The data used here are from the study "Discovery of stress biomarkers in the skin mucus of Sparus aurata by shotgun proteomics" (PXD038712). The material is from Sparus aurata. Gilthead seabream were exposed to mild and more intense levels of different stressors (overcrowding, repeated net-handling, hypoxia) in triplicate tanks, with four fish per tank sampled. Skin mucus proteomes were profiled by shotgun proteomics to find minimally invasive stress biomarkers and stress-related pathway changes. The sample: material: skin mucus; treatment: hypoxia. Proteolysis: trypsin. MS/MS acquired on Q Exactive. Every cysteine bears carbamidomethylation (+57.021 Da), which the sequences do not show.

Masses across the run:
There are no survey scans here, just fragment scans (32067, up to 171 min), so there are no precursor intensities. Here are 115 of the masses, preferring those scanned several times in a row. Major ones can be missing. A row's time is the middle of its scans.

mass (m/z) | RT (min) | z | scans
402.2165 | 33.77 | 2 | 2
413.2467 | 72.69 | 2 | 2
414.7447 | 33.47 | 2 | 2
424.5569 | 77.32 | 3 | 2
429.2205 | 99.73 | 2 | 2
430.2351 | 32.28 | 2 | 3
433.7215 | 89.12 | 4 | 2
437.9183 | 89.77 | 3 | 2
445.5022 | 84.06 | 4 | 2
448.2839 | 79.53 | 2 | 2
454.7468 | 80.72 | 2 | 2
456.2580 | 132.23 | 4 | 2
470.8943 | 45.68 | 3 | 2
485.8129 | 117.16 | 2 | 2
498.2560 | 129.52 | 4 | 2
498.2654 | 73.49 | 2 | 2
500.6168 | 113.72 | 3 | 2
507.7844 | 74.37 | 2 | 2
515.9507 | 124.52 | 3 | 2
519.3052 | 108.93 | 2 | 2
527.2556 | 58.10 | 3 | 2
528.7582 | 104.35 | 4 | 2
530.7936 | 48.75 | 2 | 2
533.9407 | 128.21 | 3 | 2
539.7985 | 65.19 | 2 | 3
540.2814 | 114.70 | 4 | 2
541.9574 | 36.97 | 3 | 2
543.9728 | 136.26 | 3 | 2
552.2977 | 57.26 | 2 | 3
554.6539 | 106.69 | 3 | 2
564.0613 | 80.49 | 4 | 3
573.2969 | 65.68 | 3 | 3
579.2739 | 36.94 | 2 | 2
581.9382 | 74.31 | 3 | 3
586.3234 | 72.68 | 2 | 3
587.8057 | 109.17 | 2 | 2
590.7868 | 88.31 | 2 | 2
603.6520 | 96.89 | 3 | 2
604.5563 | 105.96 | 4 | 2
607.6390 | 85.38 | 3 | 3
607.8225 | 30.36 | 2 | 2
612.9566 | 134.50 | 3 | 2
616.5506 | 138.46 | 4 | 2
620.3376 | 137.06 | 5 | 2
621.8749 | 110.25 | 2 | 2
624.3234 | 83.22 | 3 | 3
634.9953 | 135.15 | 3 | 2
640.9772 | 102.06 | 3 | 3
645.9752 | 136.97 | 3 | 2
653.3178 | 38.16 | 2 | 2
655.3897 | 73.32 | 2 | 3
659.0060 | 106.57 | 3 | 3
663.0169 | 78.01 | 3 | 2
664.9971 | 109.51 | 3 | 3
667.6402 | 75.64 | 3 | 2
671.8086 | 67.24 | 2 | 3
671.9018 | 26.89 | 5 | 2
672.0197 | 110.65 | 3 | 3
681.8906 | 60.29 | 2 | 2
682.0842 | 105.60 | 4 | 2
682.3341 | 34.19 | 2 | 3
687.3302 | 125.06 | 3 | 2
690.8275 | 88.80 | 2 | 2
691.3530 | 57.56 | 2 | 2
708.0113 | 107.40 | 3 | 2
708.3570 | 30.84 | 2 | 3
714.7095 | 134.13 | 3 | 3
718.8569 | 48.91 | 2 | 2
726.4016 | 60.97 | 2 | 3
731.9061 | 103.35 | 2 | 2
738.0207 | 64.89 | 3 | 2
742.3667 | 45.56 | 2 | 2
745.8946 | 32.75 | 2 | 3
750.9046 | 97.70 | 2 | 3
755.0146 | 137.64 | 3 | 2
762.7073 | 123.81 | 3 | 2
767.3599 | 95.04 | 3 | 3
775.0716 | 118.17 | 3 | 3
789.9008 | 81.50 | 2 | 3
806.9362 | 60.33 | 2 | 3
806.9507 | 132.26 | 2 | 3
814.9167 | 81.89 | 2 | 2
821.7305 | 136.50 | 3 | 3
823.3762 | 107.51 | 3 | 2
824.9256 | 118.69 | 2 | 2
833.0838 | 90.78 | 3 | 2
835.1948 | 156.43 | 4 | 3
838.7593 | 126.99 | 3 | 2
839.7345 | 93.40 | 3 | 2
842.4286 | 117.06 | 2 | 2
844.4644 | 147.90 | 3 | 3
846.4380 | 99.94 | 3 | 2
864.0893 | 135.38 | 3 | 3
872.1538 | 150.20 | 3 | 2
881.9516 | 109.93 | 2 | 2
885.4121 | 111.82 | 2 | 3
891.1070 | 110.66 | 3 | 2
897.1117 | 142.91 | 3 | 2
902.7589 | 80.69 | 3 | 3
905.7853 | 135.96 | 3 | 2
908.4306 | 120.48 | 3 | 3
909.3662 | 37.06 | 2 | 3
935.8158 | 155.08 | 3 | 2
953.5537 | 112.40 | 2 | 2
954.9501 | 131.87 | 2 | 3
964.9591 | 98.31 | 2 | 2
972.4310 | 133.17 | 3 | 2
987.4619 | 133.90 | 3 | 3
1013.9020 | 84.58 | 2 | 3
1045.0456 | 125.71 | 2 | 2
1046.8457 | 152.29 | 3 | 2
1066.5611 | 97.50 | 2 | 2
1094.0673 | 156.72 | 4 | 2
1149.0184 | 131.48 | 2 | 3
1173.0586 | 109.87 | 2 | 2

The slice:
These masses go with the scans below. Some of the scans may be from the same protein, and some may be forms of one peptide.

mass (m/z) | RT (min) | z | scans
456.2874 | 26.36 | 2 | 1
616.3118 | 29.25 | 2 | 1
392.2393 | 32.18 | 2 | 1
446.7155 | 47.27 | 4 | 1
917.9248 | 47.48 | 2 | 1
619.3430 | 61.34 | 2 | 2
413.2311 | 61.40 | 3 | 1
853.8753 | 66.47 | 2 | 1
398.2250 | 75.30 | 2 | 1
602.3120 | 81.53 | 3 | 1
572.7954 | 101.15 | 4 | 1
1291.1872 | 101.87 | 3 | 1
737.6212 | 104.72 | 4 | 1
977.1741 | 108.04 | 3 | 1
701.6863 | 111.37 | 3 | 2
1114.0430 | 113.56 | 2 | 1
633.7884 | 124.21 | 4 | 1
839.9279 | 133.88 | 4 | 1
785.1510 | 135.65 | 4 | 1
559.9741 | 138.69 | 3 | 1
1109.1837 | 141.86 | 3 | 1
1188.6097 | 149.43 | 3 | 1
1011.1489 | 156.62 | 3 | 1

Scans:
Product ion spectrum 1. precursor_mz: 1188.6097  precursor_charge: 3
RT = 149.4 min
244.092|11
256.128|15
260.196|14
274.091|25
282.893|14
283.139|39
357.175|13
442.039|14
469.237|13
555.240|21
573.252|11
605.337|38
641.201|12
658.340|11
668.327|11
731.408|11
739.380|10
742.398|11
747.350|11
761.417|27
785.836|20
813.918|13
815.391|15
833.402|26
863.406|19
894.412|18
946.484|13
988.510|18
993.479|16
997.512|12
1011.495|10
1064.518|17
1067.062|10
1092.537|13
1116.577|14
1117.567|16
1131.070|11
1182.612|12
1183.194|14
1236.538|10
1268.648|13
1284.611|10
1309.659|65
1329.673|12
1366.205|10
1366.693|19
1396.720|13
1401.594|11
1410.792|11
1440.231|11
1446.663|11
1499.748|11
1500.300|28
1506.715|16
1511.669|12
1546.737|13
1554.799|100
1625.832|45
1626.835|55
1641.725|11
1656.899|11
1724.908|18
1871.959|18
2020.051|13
Ions assigned: 605.337 y5, 742.398 y6, 1116.577 y10, 1554.799 y15, 1625.832 y16, 1724.908 y17, 1871.959 y18, 1309.659 y25²⁺, 1366.205 y26²⁺, 573.252 b6, 833.402 b8, 946.484 b9, 1131.070 y21-NH3²⁺, 555.240 b6-H2O, 668.327 b7-H2O, 815.391 b8-H2O, 1268.648 b13-H2O, 1396.720 b14-H2O, 1182.612 parent-H2O³⁺, 283.139 int(APGG), 469.237 int(PSGVQ), 1626.835 y16 M+1
Candidate peptides:
1) GDGTELLFIPSGVQMFFVAPGGQVSSLSHPGYLR: fairly confident
From: Spartin a (SPART, A0A671WUU1)

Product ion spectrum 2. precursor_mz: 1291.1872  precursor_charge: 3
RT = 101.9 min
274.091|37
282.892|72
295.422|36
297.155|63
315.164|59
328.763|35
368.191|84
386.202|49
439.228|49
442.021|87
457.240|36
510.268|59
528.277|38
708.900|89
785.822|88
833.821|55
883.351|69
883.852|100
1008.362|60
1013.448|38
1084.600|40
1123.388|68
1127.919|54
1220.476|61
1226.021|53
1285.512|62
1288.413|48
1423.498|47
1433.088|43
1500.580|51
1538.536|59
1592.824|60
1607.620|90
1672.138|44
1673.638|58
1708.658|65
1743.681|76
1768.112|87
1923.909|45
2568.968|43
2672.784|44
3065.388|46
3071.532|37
Ions assigned: 1008.362 y8, 1123.388 y9, 1423.498 y11, 1538.536 y12, 833.821 y13²⁺, 883.351 y14²⁺, 1672.138 y27²⁺, 315.164 b4, 386.202 b5, 457.240 b6, 528.277 b7, 297.155 b4-H2O, 368.191 b5-H2O, 439.228 b6-H2O, 510.268 b7-H2O, 883.852 y14²⁺ M+1
Candidate peptides:
1) AAATAAAMVDKWEGEDEDEDVKDNWDDEDEDEEK isolated at M+1: fairly confident
From: Eukaryotic translation initiation factor 3 subunit J (EIF3J, A0A671VB97)

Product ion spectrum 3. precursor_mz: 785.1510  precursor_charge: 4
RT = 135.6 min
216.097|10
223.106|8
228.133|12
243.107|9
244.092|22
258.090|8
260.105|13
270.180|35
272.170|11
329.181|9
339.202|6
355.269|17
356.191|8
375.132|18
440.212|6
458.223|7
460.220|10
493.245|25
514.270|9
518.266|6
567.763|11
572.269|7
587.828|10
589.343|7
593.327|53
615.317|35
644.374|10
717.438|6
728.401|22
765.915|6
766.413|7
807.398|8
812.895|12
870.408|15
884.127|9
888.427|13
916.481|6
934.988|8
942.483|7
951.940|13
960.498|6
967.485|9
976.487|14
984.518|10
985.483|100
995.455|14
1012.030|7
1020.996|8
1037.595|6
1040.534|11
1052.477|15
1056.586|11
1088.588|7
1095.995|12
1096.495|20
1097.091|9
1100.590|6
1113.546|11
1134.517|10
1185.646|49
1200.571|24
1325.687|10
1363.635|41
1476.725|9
Ions assigned: 272.170 y2, 514.270 y4, 615.317 y5, 728.401 y6, 888.427 y7, 985.483 y8, 493.245 y8²⁺, 1113.546 y9, 1200.571 y10, 1363.635 y11, 1476.725 y12, 807.398 y13²⁺, 976.487 y16²⁺, 1040.534 y17²⁺, 1325.687 y23²⁺, 884.127 y23³⁺, 260.105 b3, 375.132 b4, 356.191 y6-NH3²⁺, 960.498 b18-H2O²⁺, 216.097 int(SQ), 228.133 int(LGG), 243.107 int(NQ), 244.092 int(GAD), 258.090 int(PC), 329.181 int(ITN), 339.202 int(PLQ), 355.269 int(ILK), 589.343 int(PLQHI)
Candidate peptides:
1) MGADLGGTEILKPLQHIYSQPCITNQPR: confident
From: a variant or close relative of VIT domain-containing protein (LOC115566878, A0A671W195)

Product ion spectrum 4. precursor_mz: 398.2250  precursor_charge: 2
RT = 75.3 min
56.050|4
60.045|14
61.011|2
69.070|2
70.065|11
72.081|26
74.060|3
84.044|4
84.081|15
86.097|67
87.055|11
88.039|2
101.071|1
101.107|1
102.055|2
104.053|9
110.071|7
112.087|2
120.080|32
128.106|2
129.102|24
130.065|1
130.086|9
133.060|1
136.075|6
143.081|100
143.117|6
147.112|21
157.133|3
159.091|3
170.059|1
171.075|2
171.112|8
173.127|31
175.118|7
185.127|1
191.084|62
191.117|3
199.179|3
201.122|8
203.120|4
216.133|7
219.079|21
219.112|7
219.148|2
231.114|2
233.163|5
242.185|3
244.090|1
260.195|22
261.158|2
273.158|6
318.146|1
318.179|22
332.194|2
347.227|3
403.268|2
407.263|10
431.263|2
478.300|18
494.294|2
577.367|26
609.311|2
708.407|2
Ions assigned: 147.112 y1, 260.195 y2, 407.263 y3, 478.300 y4, 577.367 y5, 708.407 y6, 219.079 b2, 318.146 b3, 129.102 y1-H2O, 130.086 y1-NH3, 242.185 y2-H2O, 60.045 a1, 191.084 a2, 143.117 int(VA-CO), 171.112 int(VA), 191.117 int(AF-CO), 203.120 int(MV-CO), 219.112 int(AF), 231.114 int(MV), 233.163 int(FL-CO), 261.158 int(FL), 318.179 int(VAF), 332.194 int(AFL), 431.263 int(VAFL), 72.081 immonium V, 84.081 immonium K-NH3, 86.097 immonium L/I, 101.107 immonium K, 104.053 immonium M, 120.080 immonium F
Candidate peptides:
1) SMVAFLK: confident
From: Protein disulfide-isomerase A5 (PDIA5, A0A671XHK1)

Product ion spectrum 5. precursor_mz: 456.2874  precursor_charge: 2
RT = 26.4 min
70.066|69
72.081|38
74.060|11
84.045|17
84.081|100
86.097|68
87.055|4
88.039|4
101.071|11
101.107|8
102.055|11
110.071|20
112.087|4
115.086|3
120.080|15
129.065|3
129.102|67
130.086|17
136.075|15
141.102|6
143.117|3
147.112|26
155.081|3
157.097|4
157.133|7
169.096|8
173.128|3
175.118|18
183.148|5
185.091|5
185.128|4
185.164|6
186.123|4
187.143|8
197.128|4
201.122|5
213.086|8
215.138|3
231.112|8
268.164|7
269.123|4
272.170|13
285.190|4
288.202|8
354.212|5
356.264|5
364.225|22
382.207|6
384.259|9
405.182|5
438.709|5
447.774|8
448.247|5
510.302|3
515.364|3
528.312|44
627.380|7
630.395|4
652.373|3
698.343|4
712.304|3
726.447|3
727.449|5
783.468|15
Ions assigned: 147.112 y1, 528.312 y6, 627.380 y7, 726.447 y8, 783.468 y9, 186.123 b2, 285.190 b3, 384.259 b4, 652.373 b8, 129.102 y1-H2O, 130.086 y1-NH3, 169.096 b2-NH3, 268.164 b3-NH3, 101.107 a1, 356.264 a4, 447.774 parent-NH3²⁺, 155.081 int(PG), 157.097 int(GV), 197.128 int(VP), 269.123 int(PGGG), 382.207 int(PGGGL), 70.066 immonium P, 72.081 immonium V, 84.081 immonium K-NH3, 86.097 immonium L/I
Candidate peptides:
1) KGVVPGGGLK: confident
From: Eukaryotic translation initiation factor 3 subunit J (EIF3J, A0A671VB97)

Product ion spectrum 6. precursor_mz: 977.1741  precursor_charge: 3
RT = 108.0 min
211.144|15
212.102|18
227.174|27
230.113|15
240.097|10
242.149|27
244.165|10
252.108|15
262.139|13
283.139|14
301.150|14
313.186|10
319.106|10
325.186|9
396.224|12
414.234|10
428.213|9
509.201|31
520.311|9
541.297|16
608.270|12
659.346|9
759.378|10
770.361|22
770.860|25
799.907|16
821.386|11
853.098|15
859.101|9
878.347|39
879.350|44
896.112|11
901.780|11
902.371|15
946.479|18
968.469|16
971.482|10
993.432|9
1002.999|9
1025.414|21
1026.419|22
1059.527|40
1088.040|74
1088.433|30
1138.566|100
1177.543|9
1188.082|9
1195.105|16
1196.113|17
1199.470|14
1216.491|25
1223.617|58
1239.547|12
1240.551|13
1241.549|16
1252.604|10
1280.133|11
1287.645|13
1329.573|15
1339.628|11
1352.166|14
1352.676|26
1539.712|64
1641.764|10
Ions assigned: 659.346 y6, 799.907 y14²⁺, 946.479 y17²⁺, 1059.527 y19²⁺, 1088.040 y20²⁺, 1138.566 y21²⁺, 1195.105 y22²⁺, 1223.617 y23²⁺, 1287.645 y24²⁺, 1352.166 y25²⁺, 901.780 y25³⁺, 227.174 b2, 541.297 b5, 428.213 int(LEQG), 1352.676 y25²⁺ M+1
Candidate peptides:
1) ILEQGITGPEGHVLSRPEEVEAEAVNR: fairly confident
From: Dihydropyrimidinase like 2b (DPYSL2, A0A671Z2J7)

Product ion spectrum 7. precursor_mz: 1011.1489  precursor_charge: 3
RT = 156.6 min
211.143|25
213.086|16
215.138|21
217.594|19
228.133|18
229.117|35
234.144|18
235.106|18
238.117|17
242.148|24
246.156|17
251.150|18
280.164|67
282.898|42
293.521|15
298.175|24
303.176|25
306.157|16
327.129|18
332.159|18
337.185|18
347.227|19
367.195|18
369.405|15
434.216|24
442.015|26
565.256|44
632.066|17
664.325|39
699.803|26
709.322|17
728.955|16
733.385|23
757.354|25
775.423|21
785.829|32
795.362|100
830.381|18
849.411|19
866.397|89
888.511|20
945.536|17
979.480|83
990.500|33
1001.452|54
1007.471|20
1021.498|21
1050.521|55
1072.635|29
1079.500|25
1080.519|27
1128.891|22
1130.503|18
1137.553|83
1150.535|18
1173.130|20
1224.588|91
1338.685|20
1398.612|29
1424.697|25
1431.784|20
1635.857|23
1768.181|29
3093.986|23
Ions assigned: nothing assigned
Candidate peptides: no reliable match

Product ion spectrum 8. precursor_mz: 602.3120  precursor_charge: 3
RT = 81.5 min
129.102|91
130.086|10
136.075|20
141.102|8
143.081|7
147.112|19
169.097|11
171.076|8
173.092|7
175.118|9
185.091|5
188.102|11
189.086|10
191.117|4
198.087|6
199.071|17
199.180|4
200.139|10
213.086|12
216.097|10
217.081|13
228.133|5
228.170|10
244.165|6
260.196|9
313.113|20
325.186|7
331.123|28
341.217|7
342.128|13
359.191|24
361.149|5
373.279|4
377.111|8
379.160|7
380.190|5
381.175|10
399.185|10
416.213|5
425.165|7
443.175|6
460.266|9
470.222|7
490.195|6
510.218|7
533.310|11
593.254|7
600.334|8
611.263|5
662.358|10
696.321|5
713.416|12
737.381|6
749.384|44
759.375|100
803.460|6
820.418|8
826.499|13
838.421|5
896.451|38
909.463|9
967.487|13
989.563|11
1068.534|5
Ions assigned: 147.112 y1, 260.196 y2, 373.279 y3, 533.310 y4, 662.358 y5, 749.384 y6, 896.451 y7, 967.487 y8, 1068.534 y9, 228.170 b2, 737.381 b7, 838.421 b8, 909.463 b9, 129.102 y1-H2O, 130.086 y1-NH3, 696.321 y12-H2O²⁺, 820.418 b8-H2O, 342.128 int(PDE), 377.111 int(SEC), 381.175 int(PAPD), 443.175 int(PDET), 490.195 int(SECL), 510.218 int(PAPDE), 611.263 int(PAPDET)
Candidate peptides:
1) VKPAPDETAFSECLLK: confident
From: Interleukin enhancer binding factor 2 (ILF2, A0A671WIW4)

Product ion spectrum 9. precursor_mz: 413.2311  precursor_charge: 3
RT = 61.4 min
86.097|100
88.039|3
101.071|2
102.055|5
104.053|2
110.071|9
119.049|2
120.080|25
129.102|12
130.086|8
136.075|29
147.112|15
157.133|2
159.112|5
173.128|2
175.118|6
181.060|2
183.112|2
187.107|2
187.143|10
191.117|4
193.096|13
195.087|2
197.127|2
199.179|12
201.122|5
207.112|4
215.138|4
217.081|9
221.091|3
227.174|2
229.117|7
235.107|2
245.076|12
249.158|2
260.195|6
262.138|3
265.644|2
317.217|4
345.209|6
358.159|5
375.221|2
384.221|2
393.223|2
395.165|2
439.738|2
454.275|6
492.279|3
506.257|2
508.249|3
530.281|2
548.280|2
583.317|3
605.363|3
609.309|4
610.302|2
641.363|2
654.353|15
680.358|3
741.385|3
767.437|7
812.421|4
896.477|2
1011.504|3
Ions assigned: 147.112 y1, 260.195 y2, 317.217 y3, 159.112 y3²⁺, 454.275 y4, 583.317 y5, 654.353 y6, 767.437 y7, 384.221 y7²⁺, 896.477 y8, 1011.504 y9, 506.257 y9²⁺, 227.174 b2, 129.102 y1-H2O, 130.086 y1-NH3, 375.221 y7-H2O²⁺, 439.738 y8-H2O²⁺, 199.179 a2, 195.087 int(HG), 201.122 int(LD-CO), 217.081 int(DE-CO), 229.117 int(LD), 245.076 int(DE), 358.159 int(LDE), 395.165 int(AEHG), 86.097 immonium L/I, 88.039 immonium D, 102.055 immonium E, 110.071 immonium H
Candidate peptides:
1) ILDEIAEHGIK: confident
From: Zgc:63587 (zgc:63587, A0A671TJX2)

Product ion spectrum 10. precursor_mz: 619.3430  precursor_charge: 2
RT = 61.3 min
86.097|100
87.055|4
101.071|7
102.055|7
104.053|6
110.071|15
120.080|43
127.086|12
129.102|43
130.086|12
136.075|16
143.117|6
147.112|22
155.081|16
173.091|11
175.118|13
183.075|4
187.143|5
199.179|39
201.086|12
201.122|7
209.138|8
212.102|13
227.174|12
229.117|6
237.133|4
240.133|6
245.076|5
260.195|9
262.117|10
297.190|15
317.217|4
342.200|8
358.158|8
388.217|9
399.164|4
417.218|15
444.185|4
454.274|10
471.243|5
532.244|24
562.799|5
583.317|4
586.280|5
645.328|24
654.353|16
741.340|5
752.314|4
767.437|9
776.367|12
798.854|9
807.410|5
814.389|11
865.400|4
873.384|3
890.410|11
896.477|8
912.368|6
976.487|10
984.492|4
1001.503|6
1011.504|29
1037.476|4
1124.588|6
The same neutral mass as scan 9, in a different charge state and at about the same time. Recurring here: that scan's y2, y3, y4, y5, y6, y7, y8 and y9.
Ions assigned: 147.112 y1, 260.195 y2, 317.217 y3, 454.274 y4, 583.317 y5, 654.353 y6, 767.437 y7, 896.477 y8, 1011.504 y9, 1124.588 y10, 562.799 y10²⁺, 227.174 b2, 342.200 b3, 471.243 b4, 129.102 y1-H2O, 130.086 y1-NH3, 199.179 a2, 173.091 int(AE-CO), 183.075 int(AE-H2O), 201.086 int(AE), 201.122 int(LD-CO), 229.117 int(LD), 245.076 int(DE), 358.158 int(LDE), 86.097 immonium L/I, 102.055 immonium E, 110.071 immonium H
Candidate peptides:
1) ILDEIAEHGIK: confident
From: Zgc:63587 (zgc:63587, A0A671TJX2)

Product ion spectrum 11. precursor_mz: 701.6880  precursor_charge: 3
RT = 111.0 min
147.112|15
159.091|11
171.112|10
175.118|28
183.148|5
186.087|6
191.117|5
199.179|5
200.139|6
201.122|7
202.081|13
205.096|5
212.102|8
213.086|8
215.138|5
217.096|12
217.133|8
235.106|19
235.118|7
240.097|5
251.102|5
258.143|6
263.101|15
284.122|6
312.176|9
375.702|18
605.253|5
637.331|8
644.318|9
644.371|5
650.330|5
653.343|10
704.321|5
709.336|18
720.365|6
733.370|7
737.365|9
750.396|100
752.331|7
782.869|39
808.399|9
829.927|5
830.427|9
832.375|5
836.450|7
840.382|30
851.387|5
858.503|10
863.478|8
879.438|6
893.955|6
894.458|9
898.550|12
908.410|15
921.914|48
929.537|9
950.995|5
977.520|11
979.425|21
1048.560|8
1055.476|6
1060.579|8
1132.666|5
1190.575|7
Ions assigned: 175.118 y1, 312.176 y2, 653.343 y5, 750.396 y6, 375.702 y6²⁺, 863.478 y7, 977.520 y8, 1048.560 y9, 851.387 b8, 908.410 b9, 1055.476 b10, 733.370 y6-NH3, 217.133 a2, 284.122 int(PDA), 605.253 int(PDATGY)
Candidate peptides:
1) FPDATGYVGFANLPNQVHR: confident
From: Zgc:63587 (zgc:63587, A0A671TJX2)

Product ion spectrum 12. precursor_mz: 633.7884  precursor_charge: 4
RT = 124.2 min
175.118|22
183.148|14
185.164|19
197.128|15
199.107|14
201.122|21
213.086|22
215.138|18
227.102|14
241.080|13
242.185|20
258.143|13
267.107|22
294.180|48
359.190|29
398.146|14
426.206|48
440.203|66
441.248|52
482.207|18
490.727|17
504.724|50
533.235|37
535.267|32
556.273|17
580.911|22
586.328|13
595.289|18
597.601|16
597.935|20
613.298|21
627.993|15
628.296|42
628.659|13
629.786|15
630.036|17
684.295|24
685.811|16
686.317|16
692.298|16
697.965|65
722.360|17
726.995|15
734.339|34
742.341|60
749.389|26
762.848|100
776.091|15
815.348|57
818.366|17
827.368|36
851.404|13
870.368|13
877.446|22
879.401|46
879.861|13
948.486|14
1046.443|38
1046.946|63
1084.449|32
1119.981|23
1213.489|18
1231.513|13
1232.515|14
Ions assigned: nothing assigned
Candidate peptides: unassigned

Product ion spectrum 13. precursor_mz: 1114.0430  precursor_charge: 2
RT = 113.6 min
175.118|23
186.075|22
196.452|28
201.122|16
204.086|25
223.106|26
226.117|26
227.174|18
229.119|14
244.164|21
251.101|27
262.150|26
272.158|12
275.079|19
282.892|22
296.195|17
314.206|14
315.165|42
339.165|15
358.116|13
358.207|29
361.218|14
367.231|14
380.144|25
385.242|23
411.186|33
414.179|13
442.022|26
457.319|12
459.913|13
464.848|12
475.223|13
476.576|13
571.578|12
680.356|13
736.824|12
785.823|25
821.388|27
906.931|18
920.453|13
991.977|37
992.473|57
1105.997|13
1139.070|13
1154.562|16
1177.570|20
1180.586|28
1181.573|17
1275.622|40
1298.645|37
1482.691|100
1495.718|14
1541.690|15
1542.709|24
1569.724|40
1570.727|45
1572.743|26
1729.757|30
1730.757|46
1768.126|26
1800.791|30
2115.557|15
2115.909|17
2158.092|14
Ions assigned: 175.118 y1, 262.150 y2, 361.218 y3, 821.388 y8, 920.453 y9, 1154.562 y11, 1482.691 y15, 1569.724 y16, 1729.757 y17, 1800.791 y18, 227.174 b2, 314.206 b3, 296.195 b3-H2O, 272.158 int(SLA), 385.242 int(LSLA), 1570.727 y16 M+1, 1730.757 y17 M+1
Candidate peptides:
1) ILSLACSPSGSSFVCSAAAVSR: confident
From: WD repeat-containing protein 91 (WDR91, A0A671VCJ1)

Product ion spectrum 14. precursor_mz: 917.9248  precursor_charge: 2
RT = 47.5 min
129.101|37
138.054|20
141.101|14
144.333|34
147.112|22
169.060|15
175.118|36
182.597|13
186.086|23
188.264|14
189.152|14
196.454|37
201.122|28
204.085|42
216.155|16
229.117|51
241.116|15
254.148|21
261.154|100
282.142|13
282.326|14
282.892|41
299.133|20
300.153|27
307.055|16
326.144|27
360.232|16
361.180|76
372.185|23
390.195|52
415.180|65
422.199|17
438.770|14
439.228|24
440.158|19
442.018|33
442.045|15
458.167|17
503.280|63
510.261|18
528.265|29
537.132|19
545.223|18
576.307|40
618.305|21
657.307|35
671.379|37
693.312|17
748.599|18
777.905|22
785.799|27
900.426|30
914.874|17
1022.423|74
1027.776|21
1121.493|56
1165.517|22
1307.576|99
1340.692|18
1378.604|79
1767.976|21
Ions assigned: 147.112 y1, 360.232 y3, 576.307 y5, 1022.423 y9, 1121.493 y10, 1307.576 y11, 1378.604 y12, 186.086 b2, 129.101 y1-H2O, 169.060 b2-NH3, 326.144 b4-H2O, 439.228 b5-H2O, 510.261 b6-H2O
Candidate peptides:
1) GQGTIAWVNCGDSEGRK: confident
From: Protein disulfide-isomerase A5 (PDIA5, A0A671XHK1)

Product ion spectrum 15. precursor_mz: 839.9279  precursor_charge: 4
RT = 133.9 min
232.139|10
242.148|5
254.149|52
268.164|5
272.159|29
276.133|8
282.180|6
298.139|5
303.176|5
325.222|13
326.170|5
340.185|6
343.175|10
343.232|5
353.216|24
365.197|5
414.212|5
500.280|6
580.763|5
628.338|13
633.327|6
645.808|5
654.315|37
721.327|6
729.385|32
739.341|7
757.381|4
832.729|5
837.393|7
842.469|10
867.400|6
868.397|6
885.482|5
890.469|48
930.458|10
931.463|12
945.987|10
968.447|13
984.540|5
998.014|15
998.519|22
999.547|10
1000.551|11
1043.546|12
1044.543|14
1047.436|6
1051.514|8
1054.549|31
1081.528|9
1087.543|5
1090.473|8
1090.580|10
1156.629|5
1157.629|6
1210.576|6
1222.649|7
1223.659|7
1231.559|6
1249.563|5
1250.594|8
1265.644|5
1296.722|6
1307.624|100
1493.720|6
Ions assigned: 885.482 y7, 984.540 y8, 1222.649 y10, 890.469 y15²⁺, 998.014 y17²⁺, 1054.549 y18²⁺, 1249.563 b14, 945.987 y16-NH3²⁺, 1047.436 b12-H2O, 1231.559 b14-H2O, 998.519 y17²⁺ M+1, 1223.659 y10 M+1
Candidate peptides:
1) SSSGGPGSPYTSLAISQPAEFITHVELNRPEK: tentative
From: Delta(3,5)-Delta(2,4)-dienoyl-CoA isomerase, mitochondrial (ECH1, A0A671US24), if the peptide is right

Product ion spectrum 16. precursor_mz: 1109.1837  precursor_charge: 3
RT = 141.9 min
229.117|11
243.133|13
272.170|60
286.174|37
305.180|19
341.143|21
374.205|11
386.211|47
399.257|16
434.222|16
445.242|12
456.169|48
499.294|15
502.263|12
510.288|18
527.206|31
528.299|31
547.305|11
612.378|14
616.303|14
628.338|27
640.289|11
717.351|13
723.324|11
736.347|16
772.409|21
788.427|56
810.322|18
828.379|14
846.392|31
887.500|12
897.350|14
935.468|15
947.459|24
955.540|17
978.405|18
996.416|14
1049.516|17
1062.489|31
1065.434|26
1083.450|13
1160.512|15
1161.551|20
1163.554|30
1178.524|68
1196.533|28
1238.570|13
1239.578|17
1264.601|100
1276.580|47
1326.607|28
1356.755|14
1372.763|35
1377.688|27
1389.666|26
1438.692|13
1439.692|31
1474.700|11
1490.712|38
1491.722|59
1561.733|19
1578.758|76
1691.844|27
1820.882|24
Ions assigned: 305.180 y3, 434.222 y4, 547.305 y5, 947.459 y9, 1062.489 y10, 1161.551 y11, 1276.580 y12, 1389.666 y13, 1490.712 y14, 810.322 b7, 897.350 b8, 996.416 b9, 1083.450 b10, 1196.533 b11, 978.405 b9-H2O, 1065.434 b10-H2O, 1178.524 b11-H2O, 286.174 int(AIT), 341.143 int(PNE), 399.257 int(AITL), 456.169 int(PNED), 527.206 int(PNEDA), 640.289 int(PNEDAI), 1491.722 y14 M+1
Candidate peptides:
1) EAEDDHLSVSIPNEDAITLDVDGDDLLETGK: confident
From: SAFB-like, transcription modulator (SLTM, A0A671YC78)

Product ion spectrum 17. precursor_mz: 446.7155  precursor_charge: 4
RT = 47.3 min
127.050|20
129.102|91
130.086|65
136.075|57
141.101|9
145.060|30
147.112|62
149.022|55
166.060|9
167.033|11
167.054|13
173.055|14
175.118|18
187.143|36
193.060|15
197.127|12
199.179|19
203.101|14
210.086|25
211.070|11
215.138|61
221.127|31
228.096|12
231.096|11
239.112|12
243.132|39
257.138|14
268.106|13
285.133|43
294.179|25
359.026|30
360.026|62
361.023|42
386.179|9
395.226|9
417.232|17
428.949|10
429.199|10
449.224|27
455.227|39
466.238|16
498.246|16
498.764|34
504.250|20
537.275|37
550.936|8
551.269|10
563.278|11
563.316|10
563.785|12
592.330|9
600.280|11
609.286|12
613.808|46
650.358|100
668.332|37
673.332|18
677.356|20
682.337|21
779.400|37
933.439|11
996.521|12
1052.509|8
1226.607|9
Ions assigned: 147.112 y1, 294.179 y2, 395.226 y3, 563.316 y5, 417.232 y7²⁺, 996.521 y8, 498.764 y8²⁺, 1226.607 y10, 613.808 y10²⁺, 682.337 y11²⁺, 455.227 y11³⁺, 504.250 y12³⁺, 173.055 b2, 129.102 y1-H2O, 130.086 y1-NH3, 673.332 y11-H2O²⁺, 145.060 a2, 386.179 int(TFH), 136.075 immonium Y
Candidate peptides:
1) DGTFHTEYNRPATFK: confident
From: Protein disulfide-isomerase A5 (PDIA5, A0A671XHK1)
Likely also present: LELAQYR, 2+, precursor 446.75. Ions: 175.118 y1, 243.132 b2, 466.238 y3, 537.275 y4, 650.358 y5, 779.400 y6

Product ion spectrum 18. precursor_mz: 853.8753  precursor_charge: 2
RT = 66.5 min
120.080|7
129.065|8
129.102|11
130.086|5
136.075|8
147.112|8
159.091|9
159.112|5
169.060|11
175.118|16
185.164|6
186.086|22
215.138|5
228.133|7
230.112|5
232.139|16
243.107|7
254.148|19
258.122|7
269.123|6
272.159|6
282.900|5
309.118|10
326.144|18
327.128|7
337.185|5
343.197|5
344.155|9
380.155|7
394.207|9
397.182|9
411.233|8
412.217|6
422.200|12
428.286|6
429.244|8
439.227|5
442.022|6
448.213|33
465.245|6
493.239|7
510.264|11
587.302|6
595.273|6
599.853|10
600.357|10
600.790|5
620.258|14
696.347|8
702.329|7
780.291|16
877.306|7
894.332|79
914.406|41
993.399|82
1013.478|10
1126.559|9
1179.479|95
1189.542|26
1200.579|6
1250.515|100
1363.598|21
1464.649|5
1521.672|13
Compared with scan 14, the neutral mass is about 128.10 Da lighter. The peaks in common include that scan's b2. Shifted by that mass: scan 14's y3 to 232.139 (y2 here), y5 to 448.213 (y4 here), y9 to 894.332 (y8 here), y10 to 993.399 (y9 here), y11 to 1179.479 (y10 here).
Ions assigned: 175.118 y1, 232.139 y2, 448.213 y4, 620.258 y6, 780.291 y7, 894.332 y8, 993.399 y9, 1179.479 y10, 1250.515 y11, 1363.598 y12, 1464.649 y13, 1521.672 y14, 186.086 b2, 243.107 b3, 344.155 b4, 877.306 y8-NH3, 169.060 b2-NH3, 326.144 b4-H2O, 327.128 b4-NH3, 439.227 b5-H2O, 510.264 b6-H2O, 696.347 b7-H2O, 215.138 int(TI), 254.148 int(GTI-H2O), 258.122 int(AW), 272.159 int(GTI), 343.197 int(GTIA), 159.091 immonium W
Candidate peptides:
1) GQGTIAWVNCGDSEGR: fairly confident
From: Protein disulfide-isomerase A5 (PDIA5, A0A671XHK1)

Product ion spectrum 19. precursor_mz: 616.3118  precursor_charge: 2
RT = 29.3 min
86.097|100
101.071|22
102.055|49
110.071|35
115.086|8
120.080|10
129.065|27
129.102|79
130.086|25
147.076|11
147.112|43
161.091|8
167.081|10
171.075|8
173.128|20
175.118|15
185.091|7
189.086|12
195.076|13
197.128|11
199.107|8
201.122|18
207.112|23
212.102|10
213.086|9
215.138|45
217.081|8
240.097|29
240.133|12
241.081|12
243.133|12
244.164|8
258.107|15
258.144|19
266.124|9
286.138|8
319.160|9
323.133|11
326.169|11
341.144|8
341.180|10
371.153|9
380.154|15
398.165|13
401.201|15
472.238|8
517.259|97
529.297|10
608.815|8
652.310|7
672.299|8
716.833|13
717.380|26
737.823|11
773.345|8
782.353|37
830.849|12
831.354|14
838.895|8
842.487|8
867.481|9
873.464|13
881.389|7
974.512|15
Ions assigned: 147.112 y1, 319.160 y3, 517.259 y5, 717.380 y7, 873.464 y9, 974.512 y10, 258.107 b2, 129.102 y1-H2O, 130.086 y1-NH3, 240.097 b2-H2O, 241.081 b2-NH3, 341.144 b3-H2O, 398.165 b4-H2O, 102.055 a1, 240.133 int(TGV-H2O), 258.144 int(TGV), 371.153 int(PTGD), 101.071 immonium Q
Candidate peptides:
1) EQTGVTVPTGDK: confident
From: Spartin a (SPART, A0A671WUU1)

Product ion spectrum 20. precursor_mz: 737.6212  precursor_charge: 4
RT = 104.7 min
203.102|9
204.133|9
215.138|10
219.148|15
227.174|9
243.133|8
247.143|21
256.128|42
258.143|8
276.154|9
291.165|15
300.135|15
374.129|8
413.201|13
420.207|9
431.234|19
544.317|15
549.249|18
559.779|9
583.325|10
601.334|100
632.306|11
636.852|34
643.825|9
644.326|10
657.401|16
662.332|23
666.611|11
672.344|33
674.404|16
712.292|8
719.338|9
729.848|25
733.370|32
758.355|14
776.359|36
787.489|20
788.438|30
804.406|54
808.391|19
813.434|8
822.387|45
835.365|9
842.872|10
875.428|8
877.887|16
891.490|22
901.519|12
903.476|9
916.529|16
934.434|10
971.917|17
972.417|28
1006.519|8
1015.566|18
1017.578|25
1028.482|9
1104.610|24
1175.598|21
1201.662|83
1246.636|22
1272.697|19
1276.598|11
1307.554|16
Ions assigned: 891.490 y9, 1006.519 y10, 559.779 b9²⁺, 643.825 b11²⁺, 729.848 b13²⁺, 758.355 b14²⁺, 822.387 b15²⁺, 1028.482 b19²⁺, 644.326 b11²⁺ M+1
Candidate peptides:
1) SRDYTRPELPAGDGQPSLDPTVAAAFSK isolated at M+1: fairly confident
From: Polypyrimidine tract binding protein 2b (PTBP2, A0A671X158)

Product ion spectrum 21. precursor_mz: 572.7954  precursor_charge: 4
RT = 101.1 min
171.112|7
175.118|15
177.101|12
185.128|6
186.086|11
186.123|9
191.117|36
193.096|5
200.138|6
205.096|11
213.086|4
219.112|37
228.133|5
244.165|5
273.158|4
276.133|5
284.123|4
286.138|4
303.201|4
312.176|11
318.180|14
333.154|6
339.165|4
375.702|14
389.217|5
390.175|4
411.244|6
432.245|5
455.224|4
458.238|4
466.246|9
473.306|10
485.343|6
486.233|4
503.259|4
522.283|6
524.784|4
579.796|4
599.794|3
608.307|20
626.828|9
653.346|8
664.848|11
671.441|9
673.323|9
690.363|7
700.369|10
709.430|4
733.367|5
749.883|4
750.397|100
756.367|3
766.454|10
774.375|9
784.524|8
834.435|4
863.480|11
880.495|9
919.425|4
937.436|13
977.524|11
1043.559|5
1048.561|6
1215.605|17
Compared with scan 11, this peptide measures about 185.11 Da heavier. Recurring here: that scan's y1, y2, y5, y6, y6²⁺, y7, y8 and y9.
Ions assigned: 175.118 y1, 312.176 y2, 411.244 y3, 653.346 y5, 750.397 y6, 375.702 y6²⁺, 863.480 y7, 432.245 y7²⁺, 977.524 y8, 1048.561 y9, 524.784 y9²⁺, 626.828 y11²⁺, 186.123 b2, 774.375 b8, 937.436 b9, 733.367 y6-NH3, 756.367 b8-H2O, 919.425 b9-H2O, 276.133 int(GFA), 284.123 int(PDA), 333.154 int(FAN), 390.175 int(GFAN)
Candidate peptides:
1) GKFPDATGYVGFANLPNQVHR: confident
From: Zgc:63587 (zgc:63587, A0A671TJX2)

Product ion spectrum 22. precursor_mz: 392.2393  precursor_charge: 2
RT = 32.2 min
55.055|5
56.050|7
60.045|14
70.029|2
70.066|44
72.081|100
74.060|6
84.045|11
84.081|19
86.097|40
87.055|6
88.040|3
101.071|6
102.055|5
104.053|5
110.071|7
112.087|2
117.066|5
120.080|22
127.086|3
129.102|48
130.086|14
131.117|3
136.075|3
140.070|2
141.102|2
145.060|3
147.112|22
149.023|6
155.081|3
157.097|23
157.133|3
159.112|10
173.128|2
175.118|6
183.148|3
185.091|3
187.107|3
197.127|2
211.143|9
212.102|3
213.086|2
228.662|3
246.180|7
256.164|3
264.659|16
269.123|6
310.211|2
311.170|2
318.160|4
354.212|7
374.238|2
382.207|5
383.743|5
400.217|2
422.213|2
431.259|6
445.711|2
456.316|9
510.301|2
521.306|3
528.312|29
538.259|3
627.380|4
Relative to scan 5, the neutral mass is about 128.10 Da lighter. The peaks in common include scan 5's y1, y6 and y7. Shifted by that mass: scan 5's b3 to 157.097 (b2 here), b4 to 256.164 (b3 here).
Ions assigned: 147.112 y1, 374.238 y4, 431.259 y5, 528.312 y6, 264.659 y6²⁺, 627.380 y7, 157.097 b2, 256.164 b3, 130.086 y1-NH3, 129.102 a2, 127.086 int(PG-CO), 155.081 int(PG), 197.127 int(VP), 212.102 int(PGG), 269.123 int(PGGG), 311.170 int(VPGG), 382.207 int(PGGGL), 70.066 immonium P, 72.081 immonium V, 84.081 immonium K-NH3, 86.097 immonium L/I
Candidate peptides:
1) GVVPGGGLK: confident
From: Eukaryotic translation initiation factor 3 subunit J (EIF3J, A0A671VB97)

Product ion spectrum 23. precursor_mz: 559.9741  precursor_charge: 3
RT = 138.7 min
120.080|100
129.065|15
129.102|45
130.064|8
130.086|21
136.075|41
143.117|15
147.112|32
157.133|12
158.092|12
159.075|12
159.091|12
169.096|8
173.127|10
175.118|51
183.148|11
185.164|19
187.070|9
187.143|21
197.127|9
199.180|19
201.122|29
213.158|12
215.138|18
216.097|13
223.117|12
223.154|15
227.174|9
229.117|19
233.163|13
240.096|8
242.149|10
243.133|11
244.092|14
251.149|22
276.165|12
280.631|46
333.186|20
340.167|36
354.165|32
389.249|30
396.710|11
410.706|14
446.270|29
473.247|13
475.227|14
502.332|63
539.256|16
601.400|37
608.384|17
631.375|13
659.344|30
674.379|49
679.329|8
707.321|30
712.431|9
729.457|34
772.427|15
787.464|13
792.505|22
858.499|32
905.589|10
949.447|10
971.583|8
Ions assigned: 175.118 y1, 276.165 y2, 389.249 y3, 502.332 y4, 601.400 y5, 729.457 y6, 858.499 y7, 971.583 y8, 251.149 b2, 223.117 b4²⁺, 280.631 b5²⁺, 707.321 b6, 354.165 b6²⁺, 410.706 b7²⁺, 949.447 b8, 475.227 b8²⁺, 539.256 b9²⁺, 158.092 y1-NH3, 712.431 y6-NH3, 223.154 a2, 679.329 a6, 185.164 int(VI-CO), 187.143 int(LT-CO), 197.127 int(LT-H2O), 199.180 int(IL-CO), 213.158 int(VI), 215.138 int(LT), 227.174 int(IL), 243.133 int(LE), 120.080 immonium F
Candidate peptides:
1) HLGHDFLEQVILTR: confident
From: 5',3'-nucleotidase, mitochondrial (NT5M, A0A671YBN6)

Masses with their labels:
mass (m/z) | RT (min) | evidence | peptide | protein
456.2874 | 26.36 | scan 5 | KGVVPGGGLK | EIF3J
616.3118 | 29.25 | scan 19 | EQTGVTVPTGDK | SPART
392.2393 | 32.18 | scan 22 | GVVPGGGLK | EIF3J
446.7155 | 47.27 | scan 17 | DGTFHTEYNRPATFK | PDIA5
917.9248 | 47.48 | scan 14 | GQGTIAWVNCGDSEGRK | PDIA5
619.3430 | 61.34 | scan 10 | ILDEIAEHGIK | Zgc:63587 (A0A671TJX2)
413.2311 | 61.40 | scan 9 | ILDEIAEHGIK | Zgc:63587 (A0A671TJX2)
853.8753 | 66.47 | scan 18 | GQGTIAWVNCGDSEGR | PDIA5
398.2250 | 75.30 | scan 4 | SMVAFLK | PDIA5
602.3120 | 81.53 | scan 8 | VKPAPDETAFSECLLK | ILF2
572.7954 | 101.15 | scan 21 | GKFPDATGYVGFANLPNQVHR | Zgc:63587 (A0A671TJX2)
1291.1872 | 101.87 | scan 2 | AAATAAAMVDKWEGEDEDEDVKDNWDDEDEDEEK isolated at M+1 | EIF3J
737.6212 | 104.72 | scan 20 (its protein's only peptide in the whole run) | SRDYTRPELPAGDGQPSLDPTVAAAFSK isolated at M+1 | PTBP2 (rests on one peptide)
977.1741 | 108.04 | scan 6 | ILEQGITGPEGHVLSRPEEVEAEAVNR | DPYSL2
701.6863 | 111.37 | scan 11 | FPDATGYVGFANLPNQVHR | Zgc:63587 (A0A671TJX2)
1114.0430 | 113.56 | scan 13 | ILSLACSPSGSSFVCSAAAVSR | WDR91
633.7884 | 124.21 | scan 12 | unassigned | -
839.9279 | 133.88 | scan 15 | SSSGGPGSPYTSLAISQPAEFITHVELNRPEK (uncertain) | ECH1, if the peptide is right
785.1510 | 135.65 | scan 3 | MGADLGGTEILKPLQHIYSQPCITNQPR | a variant or close relative of VIT domain-containing protein (A0A671W195)
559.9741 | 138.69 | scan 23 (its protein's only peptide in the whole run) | HLGHDFLEQVILTR | NT5M (rests on one peptide)
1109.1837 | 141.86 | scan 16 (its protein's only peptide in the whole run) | EAEDDHLSVSIPNEDAITLDVDGDDLLETGK | SLTM (rests on one peptide)
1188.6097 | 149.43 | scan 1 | GDGTELLFIPSGVQMFFVAPGGQVSSLSHPGYLR | SPART
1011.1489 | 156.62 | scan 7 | unassigned | -

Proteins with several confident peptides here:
- Scans 1 and 19: 2 peptides of Spartin a (SPART, A0A671WUU1). These scans cover residues 171-204 and 313-324 of its 559 residues.
- Scans 2, 5 and 22: 3 peptides of Eukaryotic translation initiation factor 3 subunit J (EIF3J, A0A671VB97). These scans cover residues 115-148 and 313-322 of its 346 residues.
- Scans 4, 14, 17 and 18: 4 peptides of Protein disulfide-isomerase A5 (PDIA5, A0A671XHK1). These scans cover residues 109-125 and 148-169 of its 553 residues.
- Scans 9, 10, 11 and 21: 3 peptides of Zgc:63587 (zgc:63587, A0A671TJX2). These scans cover residues 8-28 and 198-208 of its 348 residues.